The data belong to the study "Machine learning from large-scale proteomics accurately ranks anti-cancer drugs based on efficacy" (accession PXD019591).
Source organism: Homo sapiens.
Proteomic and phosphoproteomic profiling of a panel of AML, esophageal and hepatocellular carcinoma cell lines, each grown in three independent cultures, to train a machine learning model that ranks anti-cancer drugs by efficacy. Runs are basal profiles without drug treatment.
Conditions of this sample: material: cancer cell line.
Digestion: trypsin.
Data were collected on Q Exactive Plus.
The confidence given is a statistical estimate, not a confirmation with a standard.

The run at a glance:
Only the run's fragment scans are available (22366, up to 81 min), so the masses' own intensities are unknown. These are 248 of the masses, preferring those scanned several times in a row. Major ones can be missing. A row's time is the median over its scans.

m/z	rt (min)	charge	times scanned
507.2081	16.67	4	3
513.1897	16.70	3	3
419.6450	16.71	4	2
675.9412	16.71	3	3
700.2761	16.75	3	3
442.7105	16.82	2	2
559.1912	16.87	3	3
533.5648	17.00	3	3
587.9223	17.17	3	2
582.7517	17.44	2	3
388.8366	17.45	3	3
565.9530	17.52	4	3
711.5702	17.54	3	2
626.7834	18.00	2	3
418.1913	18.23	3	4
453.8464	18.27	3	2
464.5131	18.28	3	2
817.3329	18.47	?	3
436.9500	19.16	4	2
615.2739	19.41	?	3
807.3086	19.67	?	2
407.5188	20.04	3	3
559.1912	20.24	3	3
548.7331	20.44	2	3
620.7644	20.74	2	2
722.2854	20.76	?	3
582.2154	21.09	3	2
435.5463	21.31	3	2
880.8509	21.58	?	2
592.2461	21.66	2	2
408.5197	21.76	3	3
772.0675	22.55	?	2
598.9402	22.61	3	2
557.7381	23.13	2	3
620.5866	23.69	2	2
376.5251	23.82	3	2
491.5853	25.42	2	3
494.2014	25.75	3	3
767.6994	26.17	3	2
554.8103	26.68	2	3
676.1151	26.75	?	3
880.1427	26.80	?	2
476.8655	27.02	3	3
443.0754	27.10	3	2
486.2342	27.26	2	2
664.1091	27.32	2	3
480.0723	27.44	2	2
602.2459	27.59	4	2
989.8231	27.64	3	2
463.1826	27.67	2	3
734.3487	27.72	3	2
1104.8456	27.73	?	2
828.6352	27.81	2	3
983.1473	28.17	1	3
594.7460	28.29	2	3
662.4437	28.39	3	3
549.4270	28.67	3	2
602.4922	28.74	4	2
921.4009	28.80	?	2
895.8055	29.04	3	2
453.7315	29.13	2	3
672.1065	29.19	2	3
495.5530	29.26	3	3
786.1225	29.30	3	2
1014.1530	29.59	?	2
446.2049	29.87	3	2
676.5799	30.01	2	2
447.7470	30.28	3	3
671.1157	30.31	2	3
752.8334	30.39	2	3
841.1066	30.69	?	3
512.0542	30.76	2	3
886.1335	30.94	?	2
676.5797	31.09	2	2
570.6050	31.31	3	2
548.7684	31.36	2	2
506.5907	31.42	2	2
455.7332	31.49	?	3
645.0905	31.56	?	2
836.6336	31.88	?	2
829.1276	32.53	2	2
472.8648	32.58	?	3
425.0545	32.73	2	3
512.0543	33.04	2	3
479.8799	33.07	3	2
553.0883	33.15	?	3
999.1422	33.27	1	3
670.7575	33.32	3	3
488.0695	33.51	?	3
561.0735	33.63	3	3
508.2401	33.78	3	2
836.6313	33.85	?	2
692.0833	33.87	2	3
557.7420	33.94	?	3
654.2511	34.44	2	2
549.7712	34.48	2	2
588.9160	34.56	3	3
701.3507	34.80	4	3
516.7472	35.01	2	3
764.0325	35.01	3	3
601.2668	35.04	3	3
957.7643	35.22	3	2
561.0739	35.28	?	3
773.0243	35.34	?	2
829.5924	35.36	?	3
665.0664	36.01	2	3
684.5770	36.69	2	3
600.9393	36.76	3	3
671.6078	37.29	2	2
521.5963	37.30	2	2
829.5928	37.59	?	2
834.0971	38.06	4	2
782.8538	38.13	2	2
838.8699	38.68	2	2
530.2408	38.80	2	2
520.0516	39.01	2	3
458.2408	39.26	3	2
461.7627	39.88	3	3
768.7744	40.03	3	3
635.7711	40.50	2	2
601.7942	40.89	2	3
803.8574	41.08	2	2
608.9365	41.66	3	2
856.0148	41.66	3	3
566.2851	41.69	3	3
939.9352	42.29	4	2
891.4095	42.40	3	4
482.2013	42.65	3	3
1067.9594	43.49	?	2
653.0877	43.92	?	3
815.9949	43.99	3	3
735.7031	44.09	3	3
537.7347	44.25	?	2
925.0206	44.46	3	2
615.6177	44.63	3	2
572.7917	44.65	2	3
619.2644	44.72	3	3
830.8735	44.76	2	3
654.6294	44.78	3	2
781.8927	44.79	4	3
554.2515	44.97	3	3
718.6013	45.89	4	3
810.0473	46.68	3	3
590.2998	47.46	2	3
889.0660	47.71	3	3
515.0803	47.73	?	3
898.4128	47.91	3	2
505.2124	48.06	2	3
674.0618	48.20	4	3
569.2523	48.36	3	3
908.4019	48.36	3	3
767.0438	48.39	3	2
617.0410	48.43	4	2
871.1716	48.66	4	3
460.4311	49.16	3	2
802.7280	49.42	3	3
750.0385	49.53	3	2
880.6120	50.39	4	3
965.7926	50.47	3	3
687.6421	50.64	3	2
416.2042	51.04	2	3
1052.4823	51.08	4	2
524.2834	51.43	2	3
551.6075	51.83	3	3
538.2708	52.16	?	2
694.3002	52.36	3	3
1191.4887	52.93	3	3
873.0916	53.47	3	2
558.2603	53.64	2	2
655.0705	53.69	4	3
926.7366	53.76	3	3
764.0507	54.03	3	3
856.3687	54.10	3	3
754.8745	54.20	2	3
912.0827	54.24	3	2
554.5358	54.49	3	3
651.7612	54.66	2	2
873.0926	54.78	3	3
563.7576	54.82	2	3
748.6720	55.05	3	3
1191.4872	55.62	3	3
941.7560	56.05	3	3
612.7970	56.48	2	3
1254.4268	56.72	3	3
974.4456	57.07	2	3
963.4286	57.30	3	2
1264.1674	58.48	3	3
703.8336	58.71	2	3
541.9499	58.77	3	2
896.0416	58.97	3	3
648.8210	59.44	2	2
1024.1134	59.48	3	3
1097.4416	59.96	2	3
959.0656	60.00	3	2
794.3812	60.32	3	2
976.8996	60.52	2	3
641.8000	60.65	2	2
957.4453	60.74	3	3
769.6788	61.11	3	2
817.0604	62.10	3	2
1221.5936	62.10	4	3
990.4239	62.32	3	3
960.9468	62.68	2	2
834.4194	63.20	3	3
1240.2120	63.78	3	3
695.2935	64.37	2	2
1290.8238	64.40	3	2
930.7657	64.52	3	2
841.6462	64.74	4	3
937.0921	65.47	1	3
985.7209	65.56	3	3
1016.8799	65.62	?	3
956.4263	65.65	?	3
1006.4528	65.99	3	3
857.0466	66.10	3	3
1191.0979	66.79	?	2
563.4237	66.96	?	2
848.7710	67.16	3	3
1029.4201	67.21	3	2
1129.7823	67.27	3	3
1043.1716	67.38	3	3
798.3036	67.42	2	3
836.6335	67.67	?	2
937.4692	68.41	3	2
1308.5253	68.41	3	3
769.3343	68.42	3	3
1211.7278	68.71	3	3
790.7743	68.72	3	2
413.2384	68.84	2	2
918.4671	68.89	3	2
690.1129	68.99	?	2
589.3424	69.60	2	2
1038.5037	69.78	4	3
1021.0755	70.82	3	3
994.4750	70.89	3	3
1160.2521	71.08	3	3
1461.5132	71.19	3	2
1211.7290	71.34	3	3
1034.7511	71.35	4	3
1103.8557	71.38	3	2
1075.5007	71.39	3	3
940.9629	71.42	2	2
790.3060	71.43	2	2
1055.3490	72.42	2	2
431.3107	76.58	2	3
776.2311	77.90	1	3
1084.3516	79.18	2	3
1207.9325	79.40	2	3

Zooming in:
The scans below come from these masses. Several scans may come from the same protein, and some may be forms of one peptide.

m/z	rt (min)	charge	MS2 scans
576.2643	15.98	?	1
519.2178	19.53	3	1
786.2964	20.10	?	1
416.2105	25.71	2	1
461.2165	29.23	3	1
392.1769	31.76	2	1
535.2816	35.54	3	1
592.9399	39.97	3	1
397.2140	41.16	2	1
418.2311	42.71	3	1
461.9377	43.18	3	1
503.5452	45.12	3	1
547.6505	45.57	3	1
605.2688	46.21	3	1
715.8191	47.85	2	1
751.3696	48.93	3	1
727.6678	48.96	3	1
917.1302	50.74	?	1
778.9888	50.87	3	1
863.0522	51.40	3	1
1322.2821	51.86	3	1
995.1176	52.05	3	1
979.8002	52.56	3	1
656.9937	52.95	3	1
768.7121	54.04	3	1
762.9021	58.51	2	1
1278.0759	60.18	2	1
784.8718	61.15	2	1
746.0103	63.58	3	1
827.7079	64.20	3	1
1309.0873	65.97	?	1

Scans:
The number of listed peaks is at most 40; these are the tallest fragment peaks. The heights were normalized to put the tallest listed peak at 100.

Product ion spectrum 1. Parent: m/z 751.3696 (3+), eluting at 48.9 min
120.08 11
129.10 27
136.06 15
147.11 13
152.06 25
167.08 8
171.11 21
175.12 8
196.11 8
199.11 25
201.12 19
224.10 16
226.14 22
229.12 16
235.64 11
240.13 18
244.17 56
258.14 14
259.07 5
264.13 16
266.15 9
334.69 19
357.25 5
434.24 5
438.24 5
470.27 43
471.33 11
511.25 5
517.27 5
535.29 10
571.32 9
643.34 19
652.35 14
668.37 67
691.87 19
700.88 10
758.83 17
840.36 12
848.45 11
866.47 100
Call: GSLAEAVGS(ph)PPPAATPTPTPPTR
Conf.: low, 50%
Lower-ranked matches: GSLAEAVGSPPPAAT(ph)PTPTPPTR, low, 40%
The peaks do not settle the modification site.
Source protein: Epsin-1 (EPN1, Q9Y6I3)
Assigned peaks, assuming the first:
mz,ion
866.47,y8+
668.37,y6+
470.27,y4+
199.11,internal-TP
171.11,internal-AV
334.69,y6++
643.34,y13-H2O++
691.87,y14-H2O++
201.12,internal-SL
240.13,b3-H2O+
258.14,b3+
652.35,y13++
848.45,y8-H2O+
235.64,y4++
700.88,y14++
535.29,internal-PPPAAT
571.32,y5+
266.15,internal-PPA
175.12,y1+
434.24,internal-PPPAA
438.24,internal-PPAAT
511.25,b6-H2O+

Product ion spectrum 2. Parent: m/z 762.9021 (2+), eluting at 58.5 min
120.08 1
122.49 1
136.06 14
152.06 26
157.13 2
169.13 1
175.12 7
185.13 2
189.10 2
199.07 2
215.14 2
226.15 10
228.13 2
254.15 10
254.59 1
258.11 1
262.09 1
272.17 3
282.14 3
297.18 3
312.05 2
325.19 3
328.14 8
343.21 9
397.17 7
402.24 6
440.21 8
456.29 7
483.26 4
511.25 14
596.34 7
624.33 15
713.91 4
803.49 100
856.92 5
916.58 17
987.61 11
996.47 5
Call: AS(ph)LADALPLHIAPR
Conf.: very high, 99%
Source protein: E3 ubiquitin-protein ligase ZNRF1 (ZNRF1, Q8ND25)
Assigned peaks:
mz,ion
803.49,y7+
916.58,y8+
624.33,b7-H3PO4+
511.25,b6-H3PO4+
987.61,y9+
254.15,b3-H3PO4+
343.21,y3+
440.21,b5-H3PO4+
456.29,y4+
175.12,y1+
402.24,y7++
713.91,parent-H3PO4++
272.17,y2+
325.19,b4-H3PO4+
157.13,internal-LA-CO
185.13,internal-LA
258.11,internal-ADA

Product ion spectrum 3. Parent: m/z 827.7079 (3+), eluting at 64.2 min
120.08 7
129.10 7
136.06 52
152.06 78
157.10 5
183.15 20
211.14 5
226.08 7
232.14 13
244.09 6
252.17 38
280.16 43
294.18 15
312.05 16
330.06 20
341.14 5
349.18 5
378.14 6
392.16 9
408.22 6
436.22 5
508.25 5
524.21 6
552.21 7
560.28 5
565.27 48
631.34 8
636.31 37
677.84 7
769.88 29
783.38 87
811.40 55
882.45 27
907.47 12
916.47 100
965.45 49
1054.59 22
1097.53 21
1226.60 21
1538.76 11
Call: SSS(ph)PIPLT(ph)PSKEGSAVFAGFEGR
Conf.: moderate, 70%
Lower-ranked matches: SS(ph)SPIPLT(ph)PSKEGSAVFAGFEGR, very low, 15%; S(ph)SSPIPLT(ph)PSKEGSAVFAGFEGR, very low, 15%
The peaks do not settle the modification site.
Source protein: MSL complex subunit 3 (MSL3, Q8N5Y2)
Assigned peaks, assuming the first:
mz,ion
916.47,y18-H3PO4++
783.38,y7+
811.40,y16-H3PO4++
965.45,y18++
565.27,y5+
636.31,y6+
769.88,y15++
882.45,y8+
1097.53,y11+
183.15,internal-PI-CO
232.14,y2+
1538.76,y15+
392.16,internal-PLT(ph)
677.84,y13++
120.08,Imm-F
552.21,b5+
524.21,a5+
244.09,b3-H3PO4+
378.14,internal-S(ph)PI
508.25,y4+
341.14,b4-H3PO4+
211.14,internal-PI

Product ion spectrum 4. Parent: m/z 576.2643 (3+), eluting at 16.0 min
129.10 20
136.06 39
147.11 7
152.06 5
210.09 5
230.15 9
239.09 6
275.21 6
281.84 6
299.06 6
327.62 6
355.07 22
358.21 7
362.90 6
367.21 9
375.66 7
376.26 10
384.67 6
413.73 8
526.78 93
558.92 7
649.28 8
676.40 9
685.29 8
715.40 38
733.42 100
Call: ASSHSSQT(ph)QGGGSVTKK
Conf.: very low, 30%
Lower-ranked matches: ASS(ph)HSSQTQGGGSVTKK, very low, 15%; AS(ph)SHSSQTQGGGSVTKK, very low, 15%; ASSHS(ph)SQTQGGGSVTKK, very low, 15%
The peaks do not settle the modification site.
Source protein: Prelamin-A/C (LMNA, P02545), if the peptide is right
Assigned peaks, assuming the first:
mz,ion
733.42,y8+
715.40,y8-H2O+
129.10,y1-H2O+
376.26,y3+
230.15,internal-TK
676.40,y7+
367.21,y8++
685.29,b7+
358.21,y8-H2O++
147.11,y1+
275.21,y2+
384.67,b8-H3PO4++

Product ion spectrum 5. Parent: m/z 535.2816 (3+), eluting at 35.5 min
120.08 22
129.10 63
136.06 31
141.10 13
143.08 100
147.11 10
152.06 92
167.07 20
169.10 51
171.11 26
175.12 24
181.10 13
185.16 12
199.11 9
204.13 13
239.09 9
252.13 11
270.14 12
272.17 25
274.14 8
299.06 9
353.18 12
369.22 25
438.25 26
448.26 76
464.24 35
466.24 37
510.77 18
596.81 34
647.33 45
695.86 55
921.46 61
Call: AAAPTATVSEKEPFGK
Conf.: very high, 99%
Source protein: Lysine-specific demethylase RSBN1L (RSBN1L, Q6PCB5)
Assigned peaks:
mz,ion
143.08,b2+
448.26,y4+
129.10,y1-H2O+
921.46,y8+
695.86,y13++
169.10,internal-AP
647.33,y12++
464.24,y13+++
596.81,y11++
171.11,internal-PT-CO
120.08,Imm-F
510.77,y9++
181.10,internal-PT-H2O
141.10,internal-AP-CO
204.13,y2+
270.14,internal-APT
252.13,internal-APT-H2O
147.11,y1+
199.11,internal-PT
274.14,internal-TAT

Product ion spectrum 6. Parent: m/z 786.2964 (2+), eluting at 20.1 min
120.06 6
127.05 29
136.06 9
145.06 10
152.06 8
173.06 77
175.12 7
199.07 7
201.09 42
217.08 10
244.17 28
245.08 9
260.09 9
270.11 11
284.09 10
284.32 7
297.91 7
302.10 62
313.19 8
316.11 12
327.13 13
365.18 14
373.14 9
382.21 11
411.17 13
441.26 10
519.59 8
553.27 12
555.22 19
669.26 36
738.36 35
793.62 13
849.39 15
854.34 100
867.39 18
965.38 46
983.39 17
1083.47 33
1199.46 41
Call: GDEASEEGQNGSS(ph)PK
Conf.: very high, 98%
Source protein: Alpha-adducin (ADD1, P35611)
Assigned peaks:
mz,ion
854.34,y8+
173.06,b2+
302.10,b3+
965.38,y9-H2O+
201.09,internal-EA
1199.46,y11+
669.26,y6+
244.17,y2+
555.22,y5+
983.39,y9+
411.17,y3+
316.11,internal-DEA
145.06,a2+
284.09,b3-H2O+
217.08,internal-SE
373.14,b4+
245.08,internal-DE
313.19,y3-H3PO4+
199.07,internal-SE-H2O

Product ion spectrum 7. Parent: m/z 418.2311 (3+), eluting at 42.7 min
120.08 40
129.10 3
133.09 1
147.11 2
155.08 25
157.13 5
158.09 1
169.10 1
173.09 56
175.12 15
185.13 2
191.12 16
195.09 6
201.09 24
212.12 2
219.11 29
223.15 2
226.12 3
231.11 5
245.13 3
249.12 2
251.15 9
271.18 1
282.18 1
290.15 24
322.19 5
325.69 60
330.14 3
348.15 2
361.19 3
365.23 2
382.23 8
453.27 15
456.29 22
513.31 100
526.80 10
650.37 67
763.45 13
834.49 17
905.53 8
Call: AEFAALHGPALR
Conf.: very high, 99%
Source protein: Tubulin--tyrosine ligase-like protein 12 (TTLL12, Q14166)
Assigned peaks:
mz,ion
513.31,y5+
650.37,y6+
325.69,y6++
173.09,a2+
120.08,Imm-F
219.11,internal-FA
155.08,internal-GP
290.15,internal-FAA
201.09,b2+
456.29,y4+
834.49,y8+
191.12,internal-FA-CO
453.27,y9++
175.12,y1+
763.45,y7+
526.80,y10++
251.15,internal-LH
382.23,y7++
905.53,y9+
195.09,internal-HG
157.13,internal-AL-CO
322.19,internal-ALH
330.14,b3-H2O+
226.12,internal-GPA
348.15,b3+
223.15,internal-LH-CO
185.13,internal-AL
282.18,internal-PAL
158.09,y1-NH3+
169.10,internal-PA
271.18,y2-NH3+

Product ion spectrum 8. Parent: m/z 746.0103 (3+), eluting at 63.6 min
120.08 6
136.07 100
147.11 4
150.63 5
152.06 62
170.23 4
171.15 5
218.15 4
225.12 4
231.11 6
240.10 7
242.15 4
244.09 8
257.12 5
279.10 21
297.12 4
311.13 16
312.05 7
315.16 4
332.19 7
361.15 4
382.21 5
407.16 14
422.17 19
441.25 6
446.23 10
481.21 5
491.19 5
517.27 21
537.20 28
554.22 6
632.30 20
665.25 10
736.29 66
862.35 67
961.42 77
Call: (pyro)-QFYDQALQQAVVDDDANNAK
Conf.: very high, 99%
Source protein: CD81 antigen (CD81, P60033)
Assigned peaks:
mz,ion
961.42,y9+
862.35,y8+
736.29,b6+
537.20,b4+
279.10,internal-YD
517.27,y5+
632.30,y6+
422.17,b3+
407.16,internal-YDQ
446.23,y4+
665.25,b5+
244.09,internal-DQ
332.19,y3+
120.08,Imm-F
441.25,internal-QALQ
231.11,a2+
554.22,internal-FYDQ
257.12,internal-QQ
481.21,y9++
147.11,y1+
242.15,internal-LQ
315.16,y3-NH3+
218.15,y2+

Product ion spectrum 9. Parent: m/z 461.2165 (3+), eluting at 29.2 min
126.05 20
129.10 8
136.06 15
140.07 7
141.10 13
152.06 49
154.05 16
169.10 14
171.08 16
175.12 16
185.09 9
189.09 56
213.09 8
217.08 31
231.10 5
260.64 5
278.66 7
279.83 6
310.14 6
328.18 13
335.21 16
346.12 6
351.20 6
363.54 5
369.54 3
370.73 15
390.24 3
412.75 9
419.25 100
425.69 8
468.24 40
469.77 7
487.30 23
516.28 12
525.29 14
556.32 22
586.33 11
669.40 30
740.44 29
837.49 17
Call: SEETPAIS(ph)PSKR
Conf.: very high, 99%
Source protein: Isoform 2 of Deoxyuridine 5'-triphosphate nucleotidohydrolase, mitochondrial (DUT, P33316-2)
Assigned peaks:
mz,ion
419.25,y8-H3PO4++
189.09,a2+
468.24,y8++
217.08,b2+
669.40,y6-H3PO4+
740.44,y7-H3PO4+
487.30,y4+
556.32,y5-H3PO4+
837.49,y8-H3PO4+
335.21,y6-H3PO4++
175.12,y1+
370.73,y7-H3PO4++
169.10,internal-PA
141.10,internal-PA-CO
185.09,internal-PS
213.09,internal-ET-H2O
278.66,y5-H3PO4++
469.77,y9-H3PO4++
346.12,b3+
231.10,internal-ET
390.24,y3+

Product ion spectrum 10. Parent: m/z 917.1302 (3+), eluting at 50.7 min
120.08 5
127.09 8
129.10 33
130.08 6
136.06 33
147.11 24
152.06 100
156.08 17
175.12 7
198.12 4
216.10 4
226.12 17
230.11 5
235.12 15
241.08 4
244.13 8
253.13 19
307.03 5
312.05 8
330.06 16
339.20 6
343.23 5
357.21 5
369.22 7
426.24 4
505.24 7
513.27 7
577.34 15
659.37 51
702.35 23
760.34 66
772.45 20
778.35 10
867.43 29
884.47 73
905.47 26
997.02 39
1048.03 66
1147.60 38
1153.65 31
Call: KDLSLGLDDSRTNT(ph)PQGVLPSSQLK
Conf.: moderate, 65%
Lower-ranked matches: KDLSLGLDDS(ph)RTNTPQGVLPSSQLK, very low, 15%; KDLSLGLDDSRT(ph)NTPQGVLPSSQLK, very low, 10%
The peaks do not settle the modification site.
Source protein: Cyclin-dependent kinase 13 (CDK13, Q14004)
Assigned peaks, assuming the first:
mz,ion
884.47,parent-H3PO4+++
1048.03,y20-H3PO4++
659.37,y6+
997.02,b19-H3PO4++
129.10,y1-H2O+
1153.65,y11+
905.47,y17-H3PO4++
147.11,y1+
772.45,y7+
226.12,b2-H2O+
577.34,y11++
244.13,b2+
513.27,internal-PSSQL
339.20,b3-H2O+
357.21,b3+
426.24,b4-H2O+
216.10,internal-TN

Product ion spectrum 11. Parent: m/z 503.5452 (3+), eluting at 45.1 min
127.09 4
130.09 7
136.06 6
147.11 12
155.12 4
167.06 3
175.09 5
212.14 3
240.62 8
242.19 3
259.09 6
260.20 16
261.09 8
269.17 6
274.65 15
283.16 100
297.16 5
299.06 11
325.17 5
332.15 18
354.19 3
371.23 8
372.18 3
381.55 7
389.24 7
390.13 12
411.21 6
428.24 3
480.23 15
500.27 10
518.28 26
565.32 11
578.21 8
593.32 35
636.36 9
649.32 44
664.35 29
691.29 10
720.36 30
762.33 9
Call: S(ph)RQGS(ph)LAMEELK
Conf.: very high, 99%
Source protein: Leukosialin (SPN, P16150)
Assigned peaks:
mz,ion
649.32,y5+
720.36,y6+
518.28,y4+
260.20,y2+
147.11,y1+
390.13,internal-MEE
691.29,b6-H3PO4+
500.27,y4-H2O+
762.33,b7-H3PO4+
371.23,y3-H2O+
578.21,b5-H3PO4+
130.09,y1-NH3+
389.24,y3+
411.21,b4-H3PO4+
325.17,y5++
354.19,b3-H3PO4+
242.19,y2-H2O+
372.18,internal-EEL

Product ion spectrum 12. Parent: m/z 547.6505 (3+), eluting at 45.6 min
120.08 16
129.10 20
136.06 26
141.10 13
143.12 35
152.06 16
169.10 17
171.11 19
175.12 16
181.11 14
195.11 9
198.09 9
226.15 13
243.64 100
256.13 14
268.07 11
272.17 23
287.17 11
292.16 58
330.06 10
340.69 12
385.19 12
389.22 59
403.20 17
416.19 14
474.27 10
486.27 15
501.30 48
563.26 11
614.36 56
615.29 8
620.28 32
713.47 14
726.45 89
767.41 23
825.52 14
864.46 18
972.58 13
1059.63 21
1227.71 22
Call: VASGVPASFVPKPGSLK
Conf.: high, 90%
Source protein: Nuclear envelope pore membrane protein POM 121C (POM121C, A8CG34)
Assigned peaks:
mz,ion
726.45,y7+
614.36,y12++
501.30,y5+
143.12,a2+
1227.71,y12+
129.10,y1-H2O+
171.11,b2+
403.20,internal-PASF
120.08,Imm-F
256.13,internal-PAS
825.52,y8+
972.58,y9+

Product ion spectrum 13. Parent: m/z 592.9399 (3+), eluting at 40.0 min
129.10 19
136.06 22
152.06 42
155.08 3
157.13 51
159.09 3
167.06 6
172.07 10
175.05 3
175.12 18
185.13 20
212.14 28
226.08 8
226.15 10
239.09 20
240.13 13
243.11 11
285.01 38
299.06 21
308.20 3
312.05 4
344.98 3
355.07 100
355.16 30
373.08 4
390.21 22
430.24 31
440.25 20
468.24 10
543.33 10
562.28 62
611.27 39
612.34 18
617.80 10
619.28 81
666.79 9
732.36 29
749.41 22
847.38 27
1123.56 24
Call: ALNGAEPNYHS(ph)LPSAR
Conf.: high, 90%
Source protein: Ragulator complex protein LAMTOR1 (LAMTOR1, Q6IAA8)
Assigned peaks:
mz,ion
562.28,y10-H3PO4++
157.13,a2+
611.27,y10++
430.24,y4+
355.16,internal-GAEP
847.38,y7+
1123.56,y10-H3PO4+
749.41,y7-H3PO4+
185.13,b2+
175.12,y1+
612.34,y6-H3PO4+
243.11,internal-NGA
543.33,y5+
666.79,y11-H2O++

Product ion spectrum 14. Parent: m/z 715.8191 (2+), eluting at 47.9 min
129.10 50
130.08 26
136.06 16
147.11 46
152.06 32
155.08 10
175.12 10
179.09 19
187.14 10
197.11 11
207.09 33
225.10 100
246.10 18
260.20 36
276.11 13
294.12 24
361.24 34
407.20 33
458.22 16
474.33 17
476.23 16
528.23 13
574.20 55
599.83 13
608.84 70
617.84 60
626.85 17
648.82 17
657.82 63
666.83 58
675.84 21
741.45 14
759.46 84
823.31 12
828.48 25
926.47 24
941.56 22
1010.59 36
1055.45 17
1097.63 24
Call: HSS(ph)IS(ph)PSTLTLK
Conf.: high, 90%
Lower-ranked matches: HS(ph)SIS(ph)PSTLTLK, very low, 10%
The peaks do not settle the modification site.
Source protein: Cyclin-dependent kinase 13 (CDK13, Q14004)
Assigned peaks, assuming the first:
mz,ion
225.10,b2+
759.46,y7+
666.83,parent-H3PO4++
574.20,b5-H3PO4+
129.10,y1-H2O+
147.11,y1+
260.20,y2+
361.24,y3+
207.09,b2-H2O+
407.20,b4-H3PO4+
130.08,y1-NH3+
828.48,y8-H3PO4+
294.12,b3-H3PO4+
941.56,y9-H3PO4+
474.33,y4+
741.45,y7-H2O+

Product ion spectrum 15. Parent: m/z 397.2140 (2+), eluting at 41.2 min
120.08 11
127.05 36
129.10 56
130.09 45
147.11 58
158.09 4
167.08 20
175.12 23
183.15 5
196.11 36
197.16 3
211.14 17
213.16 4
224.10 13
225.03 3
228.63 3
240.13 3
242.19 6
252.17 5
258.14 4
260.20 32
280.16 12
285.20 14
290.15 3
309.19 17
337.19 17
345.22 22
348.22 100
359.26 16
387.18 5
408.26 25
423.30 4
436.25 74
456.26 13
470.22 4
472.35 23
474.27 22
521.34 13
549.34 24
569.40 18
Call: GS(ph)PLVLK
Conf.: very high, 99%
Source protein: Ankyrin repeat domain-containing protein 11 (ANKRD11, Q6UB99)
Assigned peaks:
mz,ion
348.22,parent-H3PO4++
436.25,b5-H3PO4+
147.11,y1+
129.10,y1-H2O+
130.09,y1-NH3+
127.05,b2-H3PO4+
260.20,y2+
549.34,b6-H3PO4+
472.35,y4+
569.40,y5+
211.14,internal-PL
337.19,b4-H3PO4+
359.26,y3+
285.20,y5++
224.10,b3-H3PO4+
242.19,y2-H2O+
183.15,internal-PL-CO
213.16,internal-LV
423.30,internal-PLVL
225.03,b2+

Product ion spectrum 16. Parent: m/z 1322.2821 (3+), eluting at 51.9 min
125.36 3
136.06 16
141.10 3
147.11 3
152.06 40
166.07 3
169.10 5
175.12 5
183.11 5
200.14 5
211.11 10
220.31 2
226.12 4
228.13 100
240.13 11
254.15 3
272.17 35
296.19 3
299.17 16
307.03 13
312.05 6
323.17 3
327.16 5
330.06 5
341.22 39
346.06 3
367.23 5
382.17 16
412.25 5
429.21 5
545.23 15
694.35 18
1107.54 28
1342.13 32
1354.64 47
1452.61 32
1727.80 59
Call: LNLAPAATTSNEPSGNNPPTHLSLDPTNAENTASQS(ph)PR
Conf.: low, 50%
Lower-ranked matches: LNLAPAATTSNEPSGNNPPTHLSLDPTNAENTAS(ph)QSPR, very low, 5%
The peaks do not settle the modification site.
Source protein: Death domain-associated protein 6 (DAXX, Q9UER7), if the peptide is right
Assigned peaks, assuming the first:
mz,ion
228.13,b2+
1354.64,y13-H3PO4+
341.22,b3+
272.17,y2+
1452.61,y13+
299.17,internal-NLA
240.13,internal-APA
211.11,b2-NH3+
200.14,a2+
169.10,internal-AP
412.25,b4+
175.12,y1+
141.10,internal-AP-CO

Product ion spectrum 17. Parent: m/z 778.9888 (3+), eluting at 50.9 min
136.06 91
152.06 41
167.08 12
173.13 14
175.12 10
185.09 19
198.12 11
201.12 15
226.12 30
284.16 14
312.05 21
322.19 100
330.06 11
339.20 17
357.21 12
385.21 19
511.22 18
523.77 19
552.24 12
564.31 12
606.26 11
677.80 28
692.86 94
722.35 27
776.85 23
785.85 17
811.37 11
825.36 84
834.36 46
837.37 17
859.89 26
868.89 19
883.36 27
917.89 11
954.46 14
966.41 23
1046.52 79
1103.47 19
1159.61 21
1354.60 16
Call: LSTTPS(ph)PTS(ph)SLHEDGVEDFR
Conf.: very low, 35%
Lower-ranked matches: LSTTPS(ph)PTSS(ph)LHEDGVEDFR, very low, 25%; LSTTPS(ph)PT(ph)SSLHEDGVEDFR, very low, 20%
The peaks do not settle the modification site.
Source protein: TOX high mobility group box family member 4 (TOX4, O94842), if the peptide is right
Assigned peaks, assuming the first:
mz,ion
322.19,y2+
722.35,y6+
966.41,y8+
385.21,b4-H2O+
1103.47,y9+
785.85,y14-H3PO4++
837.37,y7+
201.12,b2+
173.13,a2+
284.16,b3-H2O+
552.24,y9++
917.89,y16-H3PO4++
175.12,y1+

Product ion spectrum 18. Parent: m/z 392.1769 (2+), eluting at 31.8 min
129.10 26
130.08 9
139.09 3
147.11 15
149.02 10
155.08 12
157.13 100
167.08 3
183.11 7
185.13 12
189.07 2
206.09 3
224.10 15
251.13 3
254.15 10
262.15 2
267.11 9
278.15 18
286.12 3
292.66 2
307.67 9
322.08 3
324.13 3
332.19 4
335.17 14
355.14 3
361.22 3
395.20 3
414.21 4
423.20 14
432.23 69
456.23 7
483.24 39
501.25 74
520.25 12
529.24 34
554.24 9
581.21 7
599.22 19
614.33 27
Call: AIS(ph)PGMK
Conf.: very high, 99%
Source protein: MAP kinase-activated protein kinase 3 (MAPKAPK3, Q16644) (or a close relative)
Assigned peaks:
mz,ion
157.13,a2+
501.25,y5-H3PO4+
432.23,y4+
614.33,y6-H3PO4+
129.10,y1-H2O+
599.22,y5+
278.15,y2+
147.11,y1+
335.17,y3+
155.08,internal-PG
185.13,b2+
254.15,b3-H3PO4+
130.08,y1-NH3+
307.67,y6-H3PO4++
581.21,y5-H2O+
414.21,y4-H2O+
251.13,y5-H3PO4++
324.13,a3+
322.08,internal-S(ph)PG
286.12,internal-PGM
189.07,internal-GM

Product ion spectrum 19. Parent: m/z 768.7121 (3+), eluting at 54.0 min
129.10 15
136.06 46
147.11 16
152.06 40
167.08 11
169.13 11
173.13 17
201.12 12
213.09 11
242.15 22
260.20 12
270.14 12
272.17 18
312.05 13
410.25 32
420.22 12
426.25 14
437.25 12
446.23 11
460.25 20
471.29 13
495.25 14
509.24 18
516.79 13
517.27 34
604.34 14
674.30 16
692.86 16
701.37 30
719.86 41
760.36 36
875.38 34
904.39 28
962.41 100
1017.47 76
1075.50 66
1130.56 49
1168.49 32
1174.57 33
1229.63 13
Call: GRLT(ph)PSPDIIVLSDNEASSPR
Conf.: moderate, 80%
Lower-ranked matches: GRLTPS(ph)PDIIVLSDNEASSPR, very low, 20%
The peaks do not settle the modification site.
Source protein: Transcriptional repressor p66-beta (GATAD2B, Q8WXI9)
Assigned peaks, assuming the first:
mz,ion
962.41,y9+
1017.47,b9+
1075.50,y10+
1130.56,b10+
760.36,y7+
875.38,y8+
517.27,y5+
1174.57,y11+
410.25,b4-H3PO4+
904.39,b8+
460.25,b9-H3PO4++
272.17,y2+
509.24,b9++
173.13,internal-LS-CO
674.30,b6-H2O+
516.79,b10-H3PO4++
1229.63,b11+
201.12,internal-LS
446.23,y4+
213.09,internal-PD

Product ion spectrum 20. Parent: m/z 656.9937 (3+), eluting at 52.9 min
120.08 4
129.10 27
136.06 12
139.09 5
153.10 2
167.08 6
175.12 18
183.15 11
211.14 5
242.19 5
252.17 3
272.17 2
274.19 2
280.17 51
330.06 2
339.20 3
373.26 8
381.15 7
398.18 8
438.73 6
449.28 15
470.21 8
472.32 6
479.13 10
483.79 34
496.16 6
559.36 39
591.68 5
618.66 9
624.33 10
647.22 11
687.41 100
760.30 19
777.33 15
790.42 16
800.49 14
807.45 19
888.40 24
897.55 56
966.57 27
Call: unknown

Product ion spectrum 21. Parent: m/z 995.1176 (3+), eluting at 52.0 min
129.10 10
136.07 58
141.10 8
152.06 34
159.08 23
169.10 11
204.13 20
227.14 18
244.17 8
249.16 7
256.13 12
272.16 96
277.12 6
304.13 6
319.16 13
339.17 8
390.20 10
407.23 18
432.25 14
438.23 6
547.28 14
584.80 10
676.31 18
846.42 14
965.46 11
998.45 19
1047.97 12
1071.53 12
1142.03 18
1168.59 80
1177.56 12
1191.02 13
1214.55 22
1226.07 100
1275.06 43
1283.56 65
Call: TGLYPASTVC(cam)PTREDS(ph)PPQAVEDLDGK
Conf.: moderate, 80%
Lower-ranked matches: TGLYPASTVC(cam)PT(ph)REDSPPQAVEDLDGK, very low, 15%
The peaks do not settle the modification site.
Source protein: Erythroid transcription factor (GATA1, P15976)
Assigned peaks, assuming the first:
mz,ion
1226.07,y23-H3PO4++
272.16,b3+
1168.59,y11+
1275.06,y23++
159.08,b2+
204.13,y2+
998.45,y18-H3PO4++
676.31,y6+
1142.03,y21-H3PO4++
547.28,y5+
432.25,y4+
846.42,y8+
319.16,y3+
1191.02,y21++
1177.56,y22-H3PO4++
1071.53,y10+
256.13,internal-PAS
169.10,internal-PA
129.10,y1-H2O+
584.80,y11++
141.10,internal-PA-CO
244.17,a3+

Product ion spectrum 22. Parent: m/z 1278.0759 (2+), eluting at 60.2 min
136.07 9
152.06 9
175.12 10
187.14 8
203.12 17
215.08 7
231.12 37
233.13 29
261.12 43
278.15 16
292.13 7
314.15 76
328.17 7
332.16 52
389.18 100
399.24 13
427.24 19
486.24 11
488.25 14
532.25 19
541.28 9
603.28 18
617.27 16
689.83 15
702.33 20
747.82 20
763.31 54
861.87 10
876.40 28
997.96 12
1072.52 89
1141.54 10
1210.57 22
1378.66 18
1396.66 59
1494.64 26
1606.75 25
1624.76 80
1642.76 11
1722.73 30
Call: VMTIPYQPMPASS(ph)PVIC(cam)AGGQDR
Conf.: high, 85%
Source protein: Poly(rC)-binding protein 1 (PCBP1, Q15365)
Assigned peaks:
mz,ion
389.18,internal-PYQ
1072.52,y10+
1624.76,y16-H3PO4+
314.15,b3-H2O+
1396.66,y14-H3PO4+
763.31,y7+
332.16,b3+
261.12,internal-PY
231.12,b2+
1722.73,y16+
233.13,internal-PY-CO
876.40,y8+
1494.64,y14+
747.82,y14++
427.24,b4-H2O+
532.25,y5+
603.28,y6+
203.12,a2+
617.27,internal-PYQPM
486.24,internal-PYQP
175.12,y1+
1141.54,b10-NH3+
861.87,y16++
541.28,internal-PVIC(cam)A
292.13,internal-YQ

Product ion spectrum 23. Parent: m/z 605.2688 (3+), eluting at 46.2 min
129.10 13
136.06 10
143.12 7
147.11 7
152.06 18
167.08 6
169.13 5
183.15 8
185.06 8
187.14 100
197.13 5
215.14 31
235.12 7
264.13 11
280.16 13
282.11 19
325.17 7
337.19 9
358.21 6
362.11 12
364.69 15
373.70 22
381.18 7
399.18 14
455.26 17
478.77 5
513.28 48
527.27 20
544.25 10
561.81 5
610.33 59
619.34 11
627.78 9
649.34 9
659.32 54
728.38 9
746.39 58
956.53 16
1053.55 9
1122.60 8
Call: TLS(ph)DPPS(ph)PLPHGPPNK
Conf.: moderate, 80%
Lower-ranked matches: T(ph)LSDPPS(ph)PLPHGPPNK, very low, 20%
The peaks do not settle the modification site.
Source protein: Arf-GAP with SH3 domain, ANK repeat and PH domain-containing protein 1 (ASAP1, Q9ULH1)
Assigned peaks, assuming the first:
mz,ion
187.14,a2+
610.33,y12-H3PO4++
746.39,y7+
659.32,y12++
513.28,y10-H3PO4++
215.14,b2+
373.70,y7++
455.26,y4+
956.53,y9+
399.18,b4-H3PO4+
129.10,y1-H2O+
362.11,internal-PPS(ph)
649.34,y6+
1122.60,y11-H3PO4+
147.11,y1+
235.12,internal-PH
325.17,y6++
358.21,y3+
197.13,b2-H2O+
561.81,y11-H3PO4++
478.77,y9++

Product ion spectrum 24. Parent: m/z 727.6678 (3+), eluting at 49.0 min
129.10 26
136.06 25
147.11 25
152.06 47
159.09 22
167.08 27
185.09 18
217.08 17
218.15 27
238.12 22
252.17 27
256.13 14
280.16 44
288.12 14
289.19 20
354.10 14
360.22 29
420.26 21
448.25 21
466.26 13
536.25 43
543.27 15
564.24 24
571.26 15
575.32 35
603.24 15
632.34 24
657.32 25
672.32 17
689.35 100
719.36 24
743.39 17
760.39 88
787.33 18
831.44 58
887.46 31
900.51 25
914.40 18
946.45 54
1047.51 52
Call: VSS(ph)PLPSPSAMTDAANSQAAAK
Conf.: moderate, 80%
Lower-ranked matches: VS(ph)SPLPSPSAMTDAANSQAAAK, very low, 15%
The peaks do not settle the modification site.
Source protein: Transcriptional repressor p66-beta (GATAD2B, Q8WXI9)
Assigned peaks, assuming the first:
mz,ion
689.35,y7+
760.39,y8+
831.44,y9+
946.45,y10+
1047.51,y11+
536.25,a5+
575.32,y6+
360.22,y4+
218.15,y2+
167.08,internal-PS-H2O
129.10,y1-H2O+
147.11,y1+
564.24,b5+
289.19,y3+
185.09,internal-PS
914.40,b9-H2O+
217.08,internal-TD
603.24,internal-PSAMTD
354.10,b3+
256.13,b3-H3PO4+
288.12,internal-TDA
466.26,b5-H3PO4+

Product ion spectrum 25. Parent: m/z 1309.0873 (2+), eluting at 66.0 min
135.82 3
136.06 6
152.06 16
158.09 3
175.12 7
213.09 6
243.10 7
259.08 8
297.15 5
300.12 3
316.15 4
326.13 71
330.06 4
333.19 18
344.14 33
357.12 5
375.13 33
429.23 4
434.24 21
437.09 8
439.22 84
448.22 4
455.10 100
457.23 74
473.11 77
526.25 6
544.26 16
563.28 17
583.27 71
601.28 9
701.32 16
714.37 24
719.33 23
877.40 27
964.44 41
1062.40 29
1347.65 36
Call: (ac)-AETLSGLGDSGAAGAAALSSASS(ph)ETGTR
Conf.: low, 60%
Lower-ranked matches: (ac)-AETLSGLGDSGAAGAAALSSAS(ph)SETGTR, very low, 35%
The peaks do not settle the modification site.
Source protein: Scaffold attachment factor B1 (SAFB, Q15424)
Assigned peaks, assuming the first:
mz,ion
439.22,b4-H2O+
457.23,b4+
583.27,b6-H2O+
326.13,b3-H2O+
964.44,y10-H3PO4+
1347.65,y15-H3PO4+
344.14,b3+
1062.40,y10+
877.40,y9-H3PO4+
714.37,b7+
719.33,y7-H3PO4+
434.24,y4+
333.19,y3+
563.28,y5+
544.26,b5+
601.28,b6+
243.10,b2+
175.12,y1+
526.25,b5-H2O+
429.23,a4+
316.15,a3+
158.09,y1-NH3+

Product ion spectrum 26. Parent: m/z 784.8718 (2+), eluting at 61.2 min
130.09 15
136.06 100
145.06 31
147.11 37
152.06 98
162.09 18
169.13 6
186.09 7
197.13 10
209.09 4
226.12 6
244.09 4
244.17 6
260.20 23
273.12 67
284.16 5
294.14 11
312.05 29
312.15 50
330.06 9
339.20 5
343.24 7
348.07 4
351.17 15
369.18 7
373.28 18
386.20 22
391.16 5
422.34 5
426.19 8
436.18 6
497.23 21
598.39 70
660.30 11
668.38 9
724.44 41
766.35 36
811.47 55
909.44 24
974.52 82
Call: (pyro)-QISGQYSGS(ph)PQLLK
Conf.: very high, 98%
Source protein: Dedicator of cytokinesis protein 7 (DOCK7, Q96N67)
Assigned peaks:
mz,ion
974.52,y9-H3PO4+
598.39,y5+
273.12,internal-SGQ
811.47,y8-H3PO4+
312.15,b3+
724.44,y7-H3PO4+
147.11,y1+
145.06,internal-SG
909.44,y8+
260.20,y2+
386.20,internal-ISGQ
497.23,b5+
373.28,y3+
351.17,b4-H2O+
130.09,y1-NH3+
660.30,b6+
294.14,b3-H2O+
197.13,a2+
186.09,internal-GQ
369.18,b4+
436.18,internal-SGQY
226.12,internal-PQ
339.20,internal-PQL
284.16,a3+

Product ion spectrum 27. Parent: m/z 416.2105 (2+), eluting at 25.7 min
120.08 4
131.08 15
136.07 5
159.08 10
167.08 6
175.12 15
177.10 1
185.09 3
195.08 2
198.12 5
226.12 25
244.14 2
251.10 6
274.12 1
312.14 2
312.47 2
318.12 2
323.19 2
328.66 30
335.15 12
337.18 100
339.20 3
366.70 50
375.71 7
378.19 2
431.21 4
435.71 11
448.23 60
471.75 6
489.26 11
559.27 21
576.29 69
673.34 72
Call: ASPQLC(cam)R
Conf.: very high, 99%
Source protein: Isoform 2 of 3-mercaptopyruvate sulfurtransferase (MPST, P25325-2) (or a close relative)
Assigned peaks:
mz,ion
337.18,y5++
673.34,y5+
576.29,y4+
448.23,y3+
328.66,y5-NH3++
226.12,internal-PQ
559.27,y4-NH3+
175.12,y1+
131.08,a2+
335.15,y2+
159.08,b2+
167.08,internal-SP-H2O
198.12,internal-PQ-CO
431.21,y3-NH3+
339.20,internal-PQL
185.09,internal-SP
318.12,y2-NH3+
274.12,internal-LC(cam)

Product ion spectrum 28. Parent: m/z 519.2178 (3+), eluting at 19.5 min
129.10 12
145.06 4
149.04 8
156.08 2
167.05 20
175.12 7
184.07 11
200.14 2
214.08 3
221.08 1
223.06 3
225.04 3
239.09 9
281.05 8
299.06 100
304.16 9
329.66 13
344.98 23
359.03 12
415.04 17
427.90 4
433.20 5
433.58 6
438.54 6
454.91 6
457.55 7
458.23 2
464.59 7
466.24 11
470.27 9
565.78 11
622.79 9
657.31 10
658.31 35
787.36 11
Call: SGS(ph)GGGSAKEPQEER
Conf.: high, 95%
Source protein: Serine/threonine-protein kinase WNK1 (WNK1, Q9H4A3)
Assigned peaks:
mz,ion
658.31,y5+
329.66,y5++
565.78,y10++
787.36,y6+
657.31,y13-H3PO4++
622.79,y12++
304.16,y2+
175.12,y1+
433.20,y3+
145.06,b2+
214.08,b3-H3PO4+
458.23,y7++

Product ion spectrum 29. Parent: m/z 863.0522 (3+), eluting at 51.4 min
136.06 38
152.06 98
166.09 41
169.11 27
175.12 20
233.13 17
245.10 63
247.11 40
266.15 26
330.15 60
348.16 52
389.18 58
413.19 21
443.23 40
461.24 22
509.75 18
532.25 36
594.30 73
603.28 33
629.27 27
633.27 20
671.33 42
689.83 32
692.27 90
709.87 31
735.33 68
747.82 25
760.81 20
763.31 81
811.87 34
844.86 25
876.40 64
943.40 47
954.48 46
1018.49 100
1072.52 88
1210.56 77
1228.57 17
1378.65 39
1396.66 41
Compared with scan 22, the neutral mass is about 32.00 Da heavier. Shared peaks include that scan's y1+, y5+, y6+, y7+, y8+, y10+ and y14++.
Call: VM(ox)TIPYQPM(ox)PASS(ph)PVIC(cam)AGGQDR
Conf.: high, 85%
Lower-ranked matches: VM(ox)TIPYQPM(ox)PAS(ph)SPVIC(cam)AGGQDR, very low, 15%
The peaks do not settle the modification site.
Source protein: Poly(rC)-binding protein 1 (PCBP1, Q15365)
Assigned peaks, assuming the first:
mz,ion
1072.52,y10+
763.31,y7+
876.40,y8+
330.15,b3-H2O+
389.18,internal-PYQ
348.16,b3+
1396.66,y14-H3PO4+
247.11,b2+
443.23,b4-H2O+
532.25,y5+
603.28,y6+
747.82,y14++
461.24,b4+
413.19,internal-PM(ox)PA
175.12,y1+
633.27,internal-PYQPM(ox)
1228.57,y12-H3PO4+

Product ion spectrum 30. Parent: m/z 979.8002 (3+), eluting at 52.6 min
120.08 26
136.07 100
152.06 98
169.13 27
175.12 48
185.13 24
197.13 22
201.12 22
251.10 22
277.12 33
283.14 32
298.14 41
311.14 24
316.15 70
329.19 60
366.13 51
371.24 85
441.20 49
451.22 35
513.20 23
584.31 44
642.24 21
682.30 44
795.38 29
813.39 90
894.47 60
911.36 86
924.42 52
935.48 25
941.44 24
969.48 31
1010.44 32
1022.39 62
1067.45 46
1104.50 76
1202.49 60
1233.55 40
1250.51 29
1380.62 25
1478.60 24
Call: LAEAPSPAPTPSPTPVEDLGPQTSTS(ph)PGR
Conf.: very low, 30%
Lower-ranked matches: LAEAPSPAPTPSPTPVEDLGPQTS(ph)TSPGR, very low, 20%; LAEAPSPAPTPSPTPVEDLGPQTST(ph)SPGR, very low, 5%; LAEAPSPAPTPSPTPVEDLGPQT(ph)STSPGR, very low, 5%
The peaks do not settle the modification site.
Source protein: Protein scribble homolog (SCRIB, Q14160), if the peptide is right
Assigned peaks, assuming the first:
mz,ion
329.19,y3+
175.12,y1+
1067.45,y10+
1010.44,y9+
969.48,y10-H3PO4+
935.48,b10+
185.13,b2+

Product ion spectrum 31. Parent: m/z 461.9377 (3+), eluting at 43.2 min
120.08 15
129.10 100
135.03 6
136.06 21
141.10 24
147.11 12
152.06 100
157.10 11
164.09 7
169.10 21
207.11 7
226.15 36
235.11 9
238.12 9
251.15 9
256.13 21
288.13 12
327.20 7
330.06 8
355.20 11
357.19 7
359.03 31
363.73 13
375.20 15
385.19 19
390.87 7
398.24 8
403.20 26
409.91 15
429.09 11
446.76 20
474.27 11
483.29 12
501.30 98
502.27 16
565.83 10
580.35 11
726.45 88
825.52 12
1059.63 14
Against scan 12, the neutral mass is about 257.14 Da lighter. Recurring here: scan 12's y5+, y7+ and y8+.
Call: GVPASFVPKPGSLK
Conf.: very high, 99%
Source protein: Nuclear envelope pore membrane protein POM 121C (POM121C, A8CG34) (or a close relative)
Assigned peaks:
mz,ion
129.10,a2+
501.30,y5+
726.45,y7+
226.15,a3+
403.20,internal-PASF
141.10,internal-PA-CO
256.13,internal-PAS
169.10,internal-PA
409.91,y12+++
120.08,Imm-F
363.73,y7++
825.52,y8+
483.29,y5-H2O+
147.11,y1+
355.20,internal-VPAS
157.10,b2+
580.35,internal-PKPGSL
565.83,y11++
235.11,internal-SF
251.15,y5++
238.12,internal-PAS-H2O
207.11,internal-SF-CO

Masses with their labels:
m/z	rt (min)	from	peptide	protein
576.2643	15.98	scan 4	ASSHSSQT(ph)QGGGSVTKK (only a guess)	LMNA, if the peptide is right
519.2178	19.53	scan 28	SGS(ph)GGGSAKEPQEER	WNK1
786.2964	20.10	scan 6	GDEASEEGQNGSS(ph)PK	ADD1
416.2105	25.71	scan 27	ASPQLC(cam)R	MPST (or a close relative)
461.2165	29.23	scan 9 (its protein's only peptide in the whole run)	SEETPAIS(ph)PSKR	DUT (rests on one peptide)
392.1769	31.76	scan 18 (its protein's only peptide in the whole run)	AIS(ph)PGMK	MAPKAPK3 (or a close relative) (rests on one peptide)
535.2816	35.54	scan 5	AAAPTATVSEKEPFGK	RSBN1L
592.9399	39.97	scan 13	ALNGAEPNYHS(ph)LPSAR	LAMTOR1
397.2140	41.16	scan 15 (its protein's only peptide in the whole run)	GS(ph)PLVLK	ANKRD11 (rests on one peptide)
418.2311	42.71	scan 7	AEFAALHGPALR	TTLL12
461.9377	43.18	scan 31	GVPASFVPKPGSLK	POM121C (or a close relative)
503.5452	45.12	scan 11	S(ph)RQGS(ph)LAMEELK	SPN
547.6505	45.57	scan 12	VASGVPASFVPKPGSLK	POM121C
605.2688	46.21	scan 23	TLS(ph)DPPS(ph)PLPHGPPNK (site uncertain)	ASAP1
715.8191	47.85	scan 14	HSS(ph)IS(ph)PSTLTLK (site uncertain)	CDK13
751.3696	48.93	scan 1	GSLAEAVGS(ph)PPPAATPTPTPPTR (site uncertain)	EPN1
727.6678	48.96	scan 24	VSS(ph)PLPSPSAMTDAANSQAAAK (site uncertain)	GATAD2B
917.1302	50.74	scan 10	KDLSLGLDDSRTNT(ph)PQGVLPSSQLK (site uncertain)	CDK13
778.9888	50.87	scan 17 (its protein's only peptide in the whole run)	LSTTPS(ph)PTS(ph)SLHEDGVEDFR (only a guess)	TOX4, if the peptide is right (rests on one peptide)
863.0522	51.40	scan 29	VM(ox)TIPYQPM(ox)PASS(ph)PVIC(cam)AGGQDR (site uncertain)	PCBP1
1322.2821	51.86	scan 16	LNLAPAATTSNEPSGNNPPTHLSLDPTNAENTASQS(ph)PR (uncertain)	DAXX, if the peptide is right
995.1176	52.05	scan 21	TGLYPASTVC(cam)PTREDS(ph)PPQAVEDLDGK (site uncertain)	GATA1
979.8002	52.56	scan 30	LAEAPSPAPTPSPTPVEDLGPQTSTS(ph)PGR (only a guess)	SCRIB, if the peptide is right
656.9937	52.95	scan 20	not assigned	-
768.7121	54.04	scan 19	GRLT(ph)PSPDIIVLSDNEASSPR (site uncertain)	GATAD2B
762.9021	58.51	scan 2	AS(ph)LADALPLHIAPR	ZNRF1
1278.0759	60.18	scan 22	VMTIPYQPMPASS(ph)PVIC(cam)AGGQDR	PCBP1
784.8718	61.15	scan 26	(pyro)-QISGQYSGS(ph)PQLLK	DOCK7
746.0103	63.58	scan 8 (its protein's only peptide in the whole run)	(pyro)-QFYDQALQQAVVDDDANNAK	CD81 (rests on one peptide)
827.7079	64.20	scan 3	SSS(ph)PIPLT(ph)PSKEGSAVFAGFEGR (site uncertain)	MSL3
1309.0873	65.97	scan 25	(ac)-AETLSGLGDSGAAGAAALSSASS(ph)ETGTR (site uncertain)	SAFB

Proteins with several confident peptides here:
- Scans 10 and 14: 2 peptides of Cyclin-dependent kinase 13 (CDK13, Q14004). These scans cover residues 435-446 and 1045-1069 of its 1512 residues.
- Scans 12 and 31: 2 peptides of Nuclear envelope pore membrane protein POM 121C (POM121C, A8CG34). These scans cover residues 334-350 of its 1229 residues. 1 of the peptides could also come from a close relative.
- Scans 19 and 24: 2 peptides of Transcriptional repressor p66-beta (GATAD2B, Q8WXI9). These scans cover residues 117-137 and 332-353 of its 593 residues.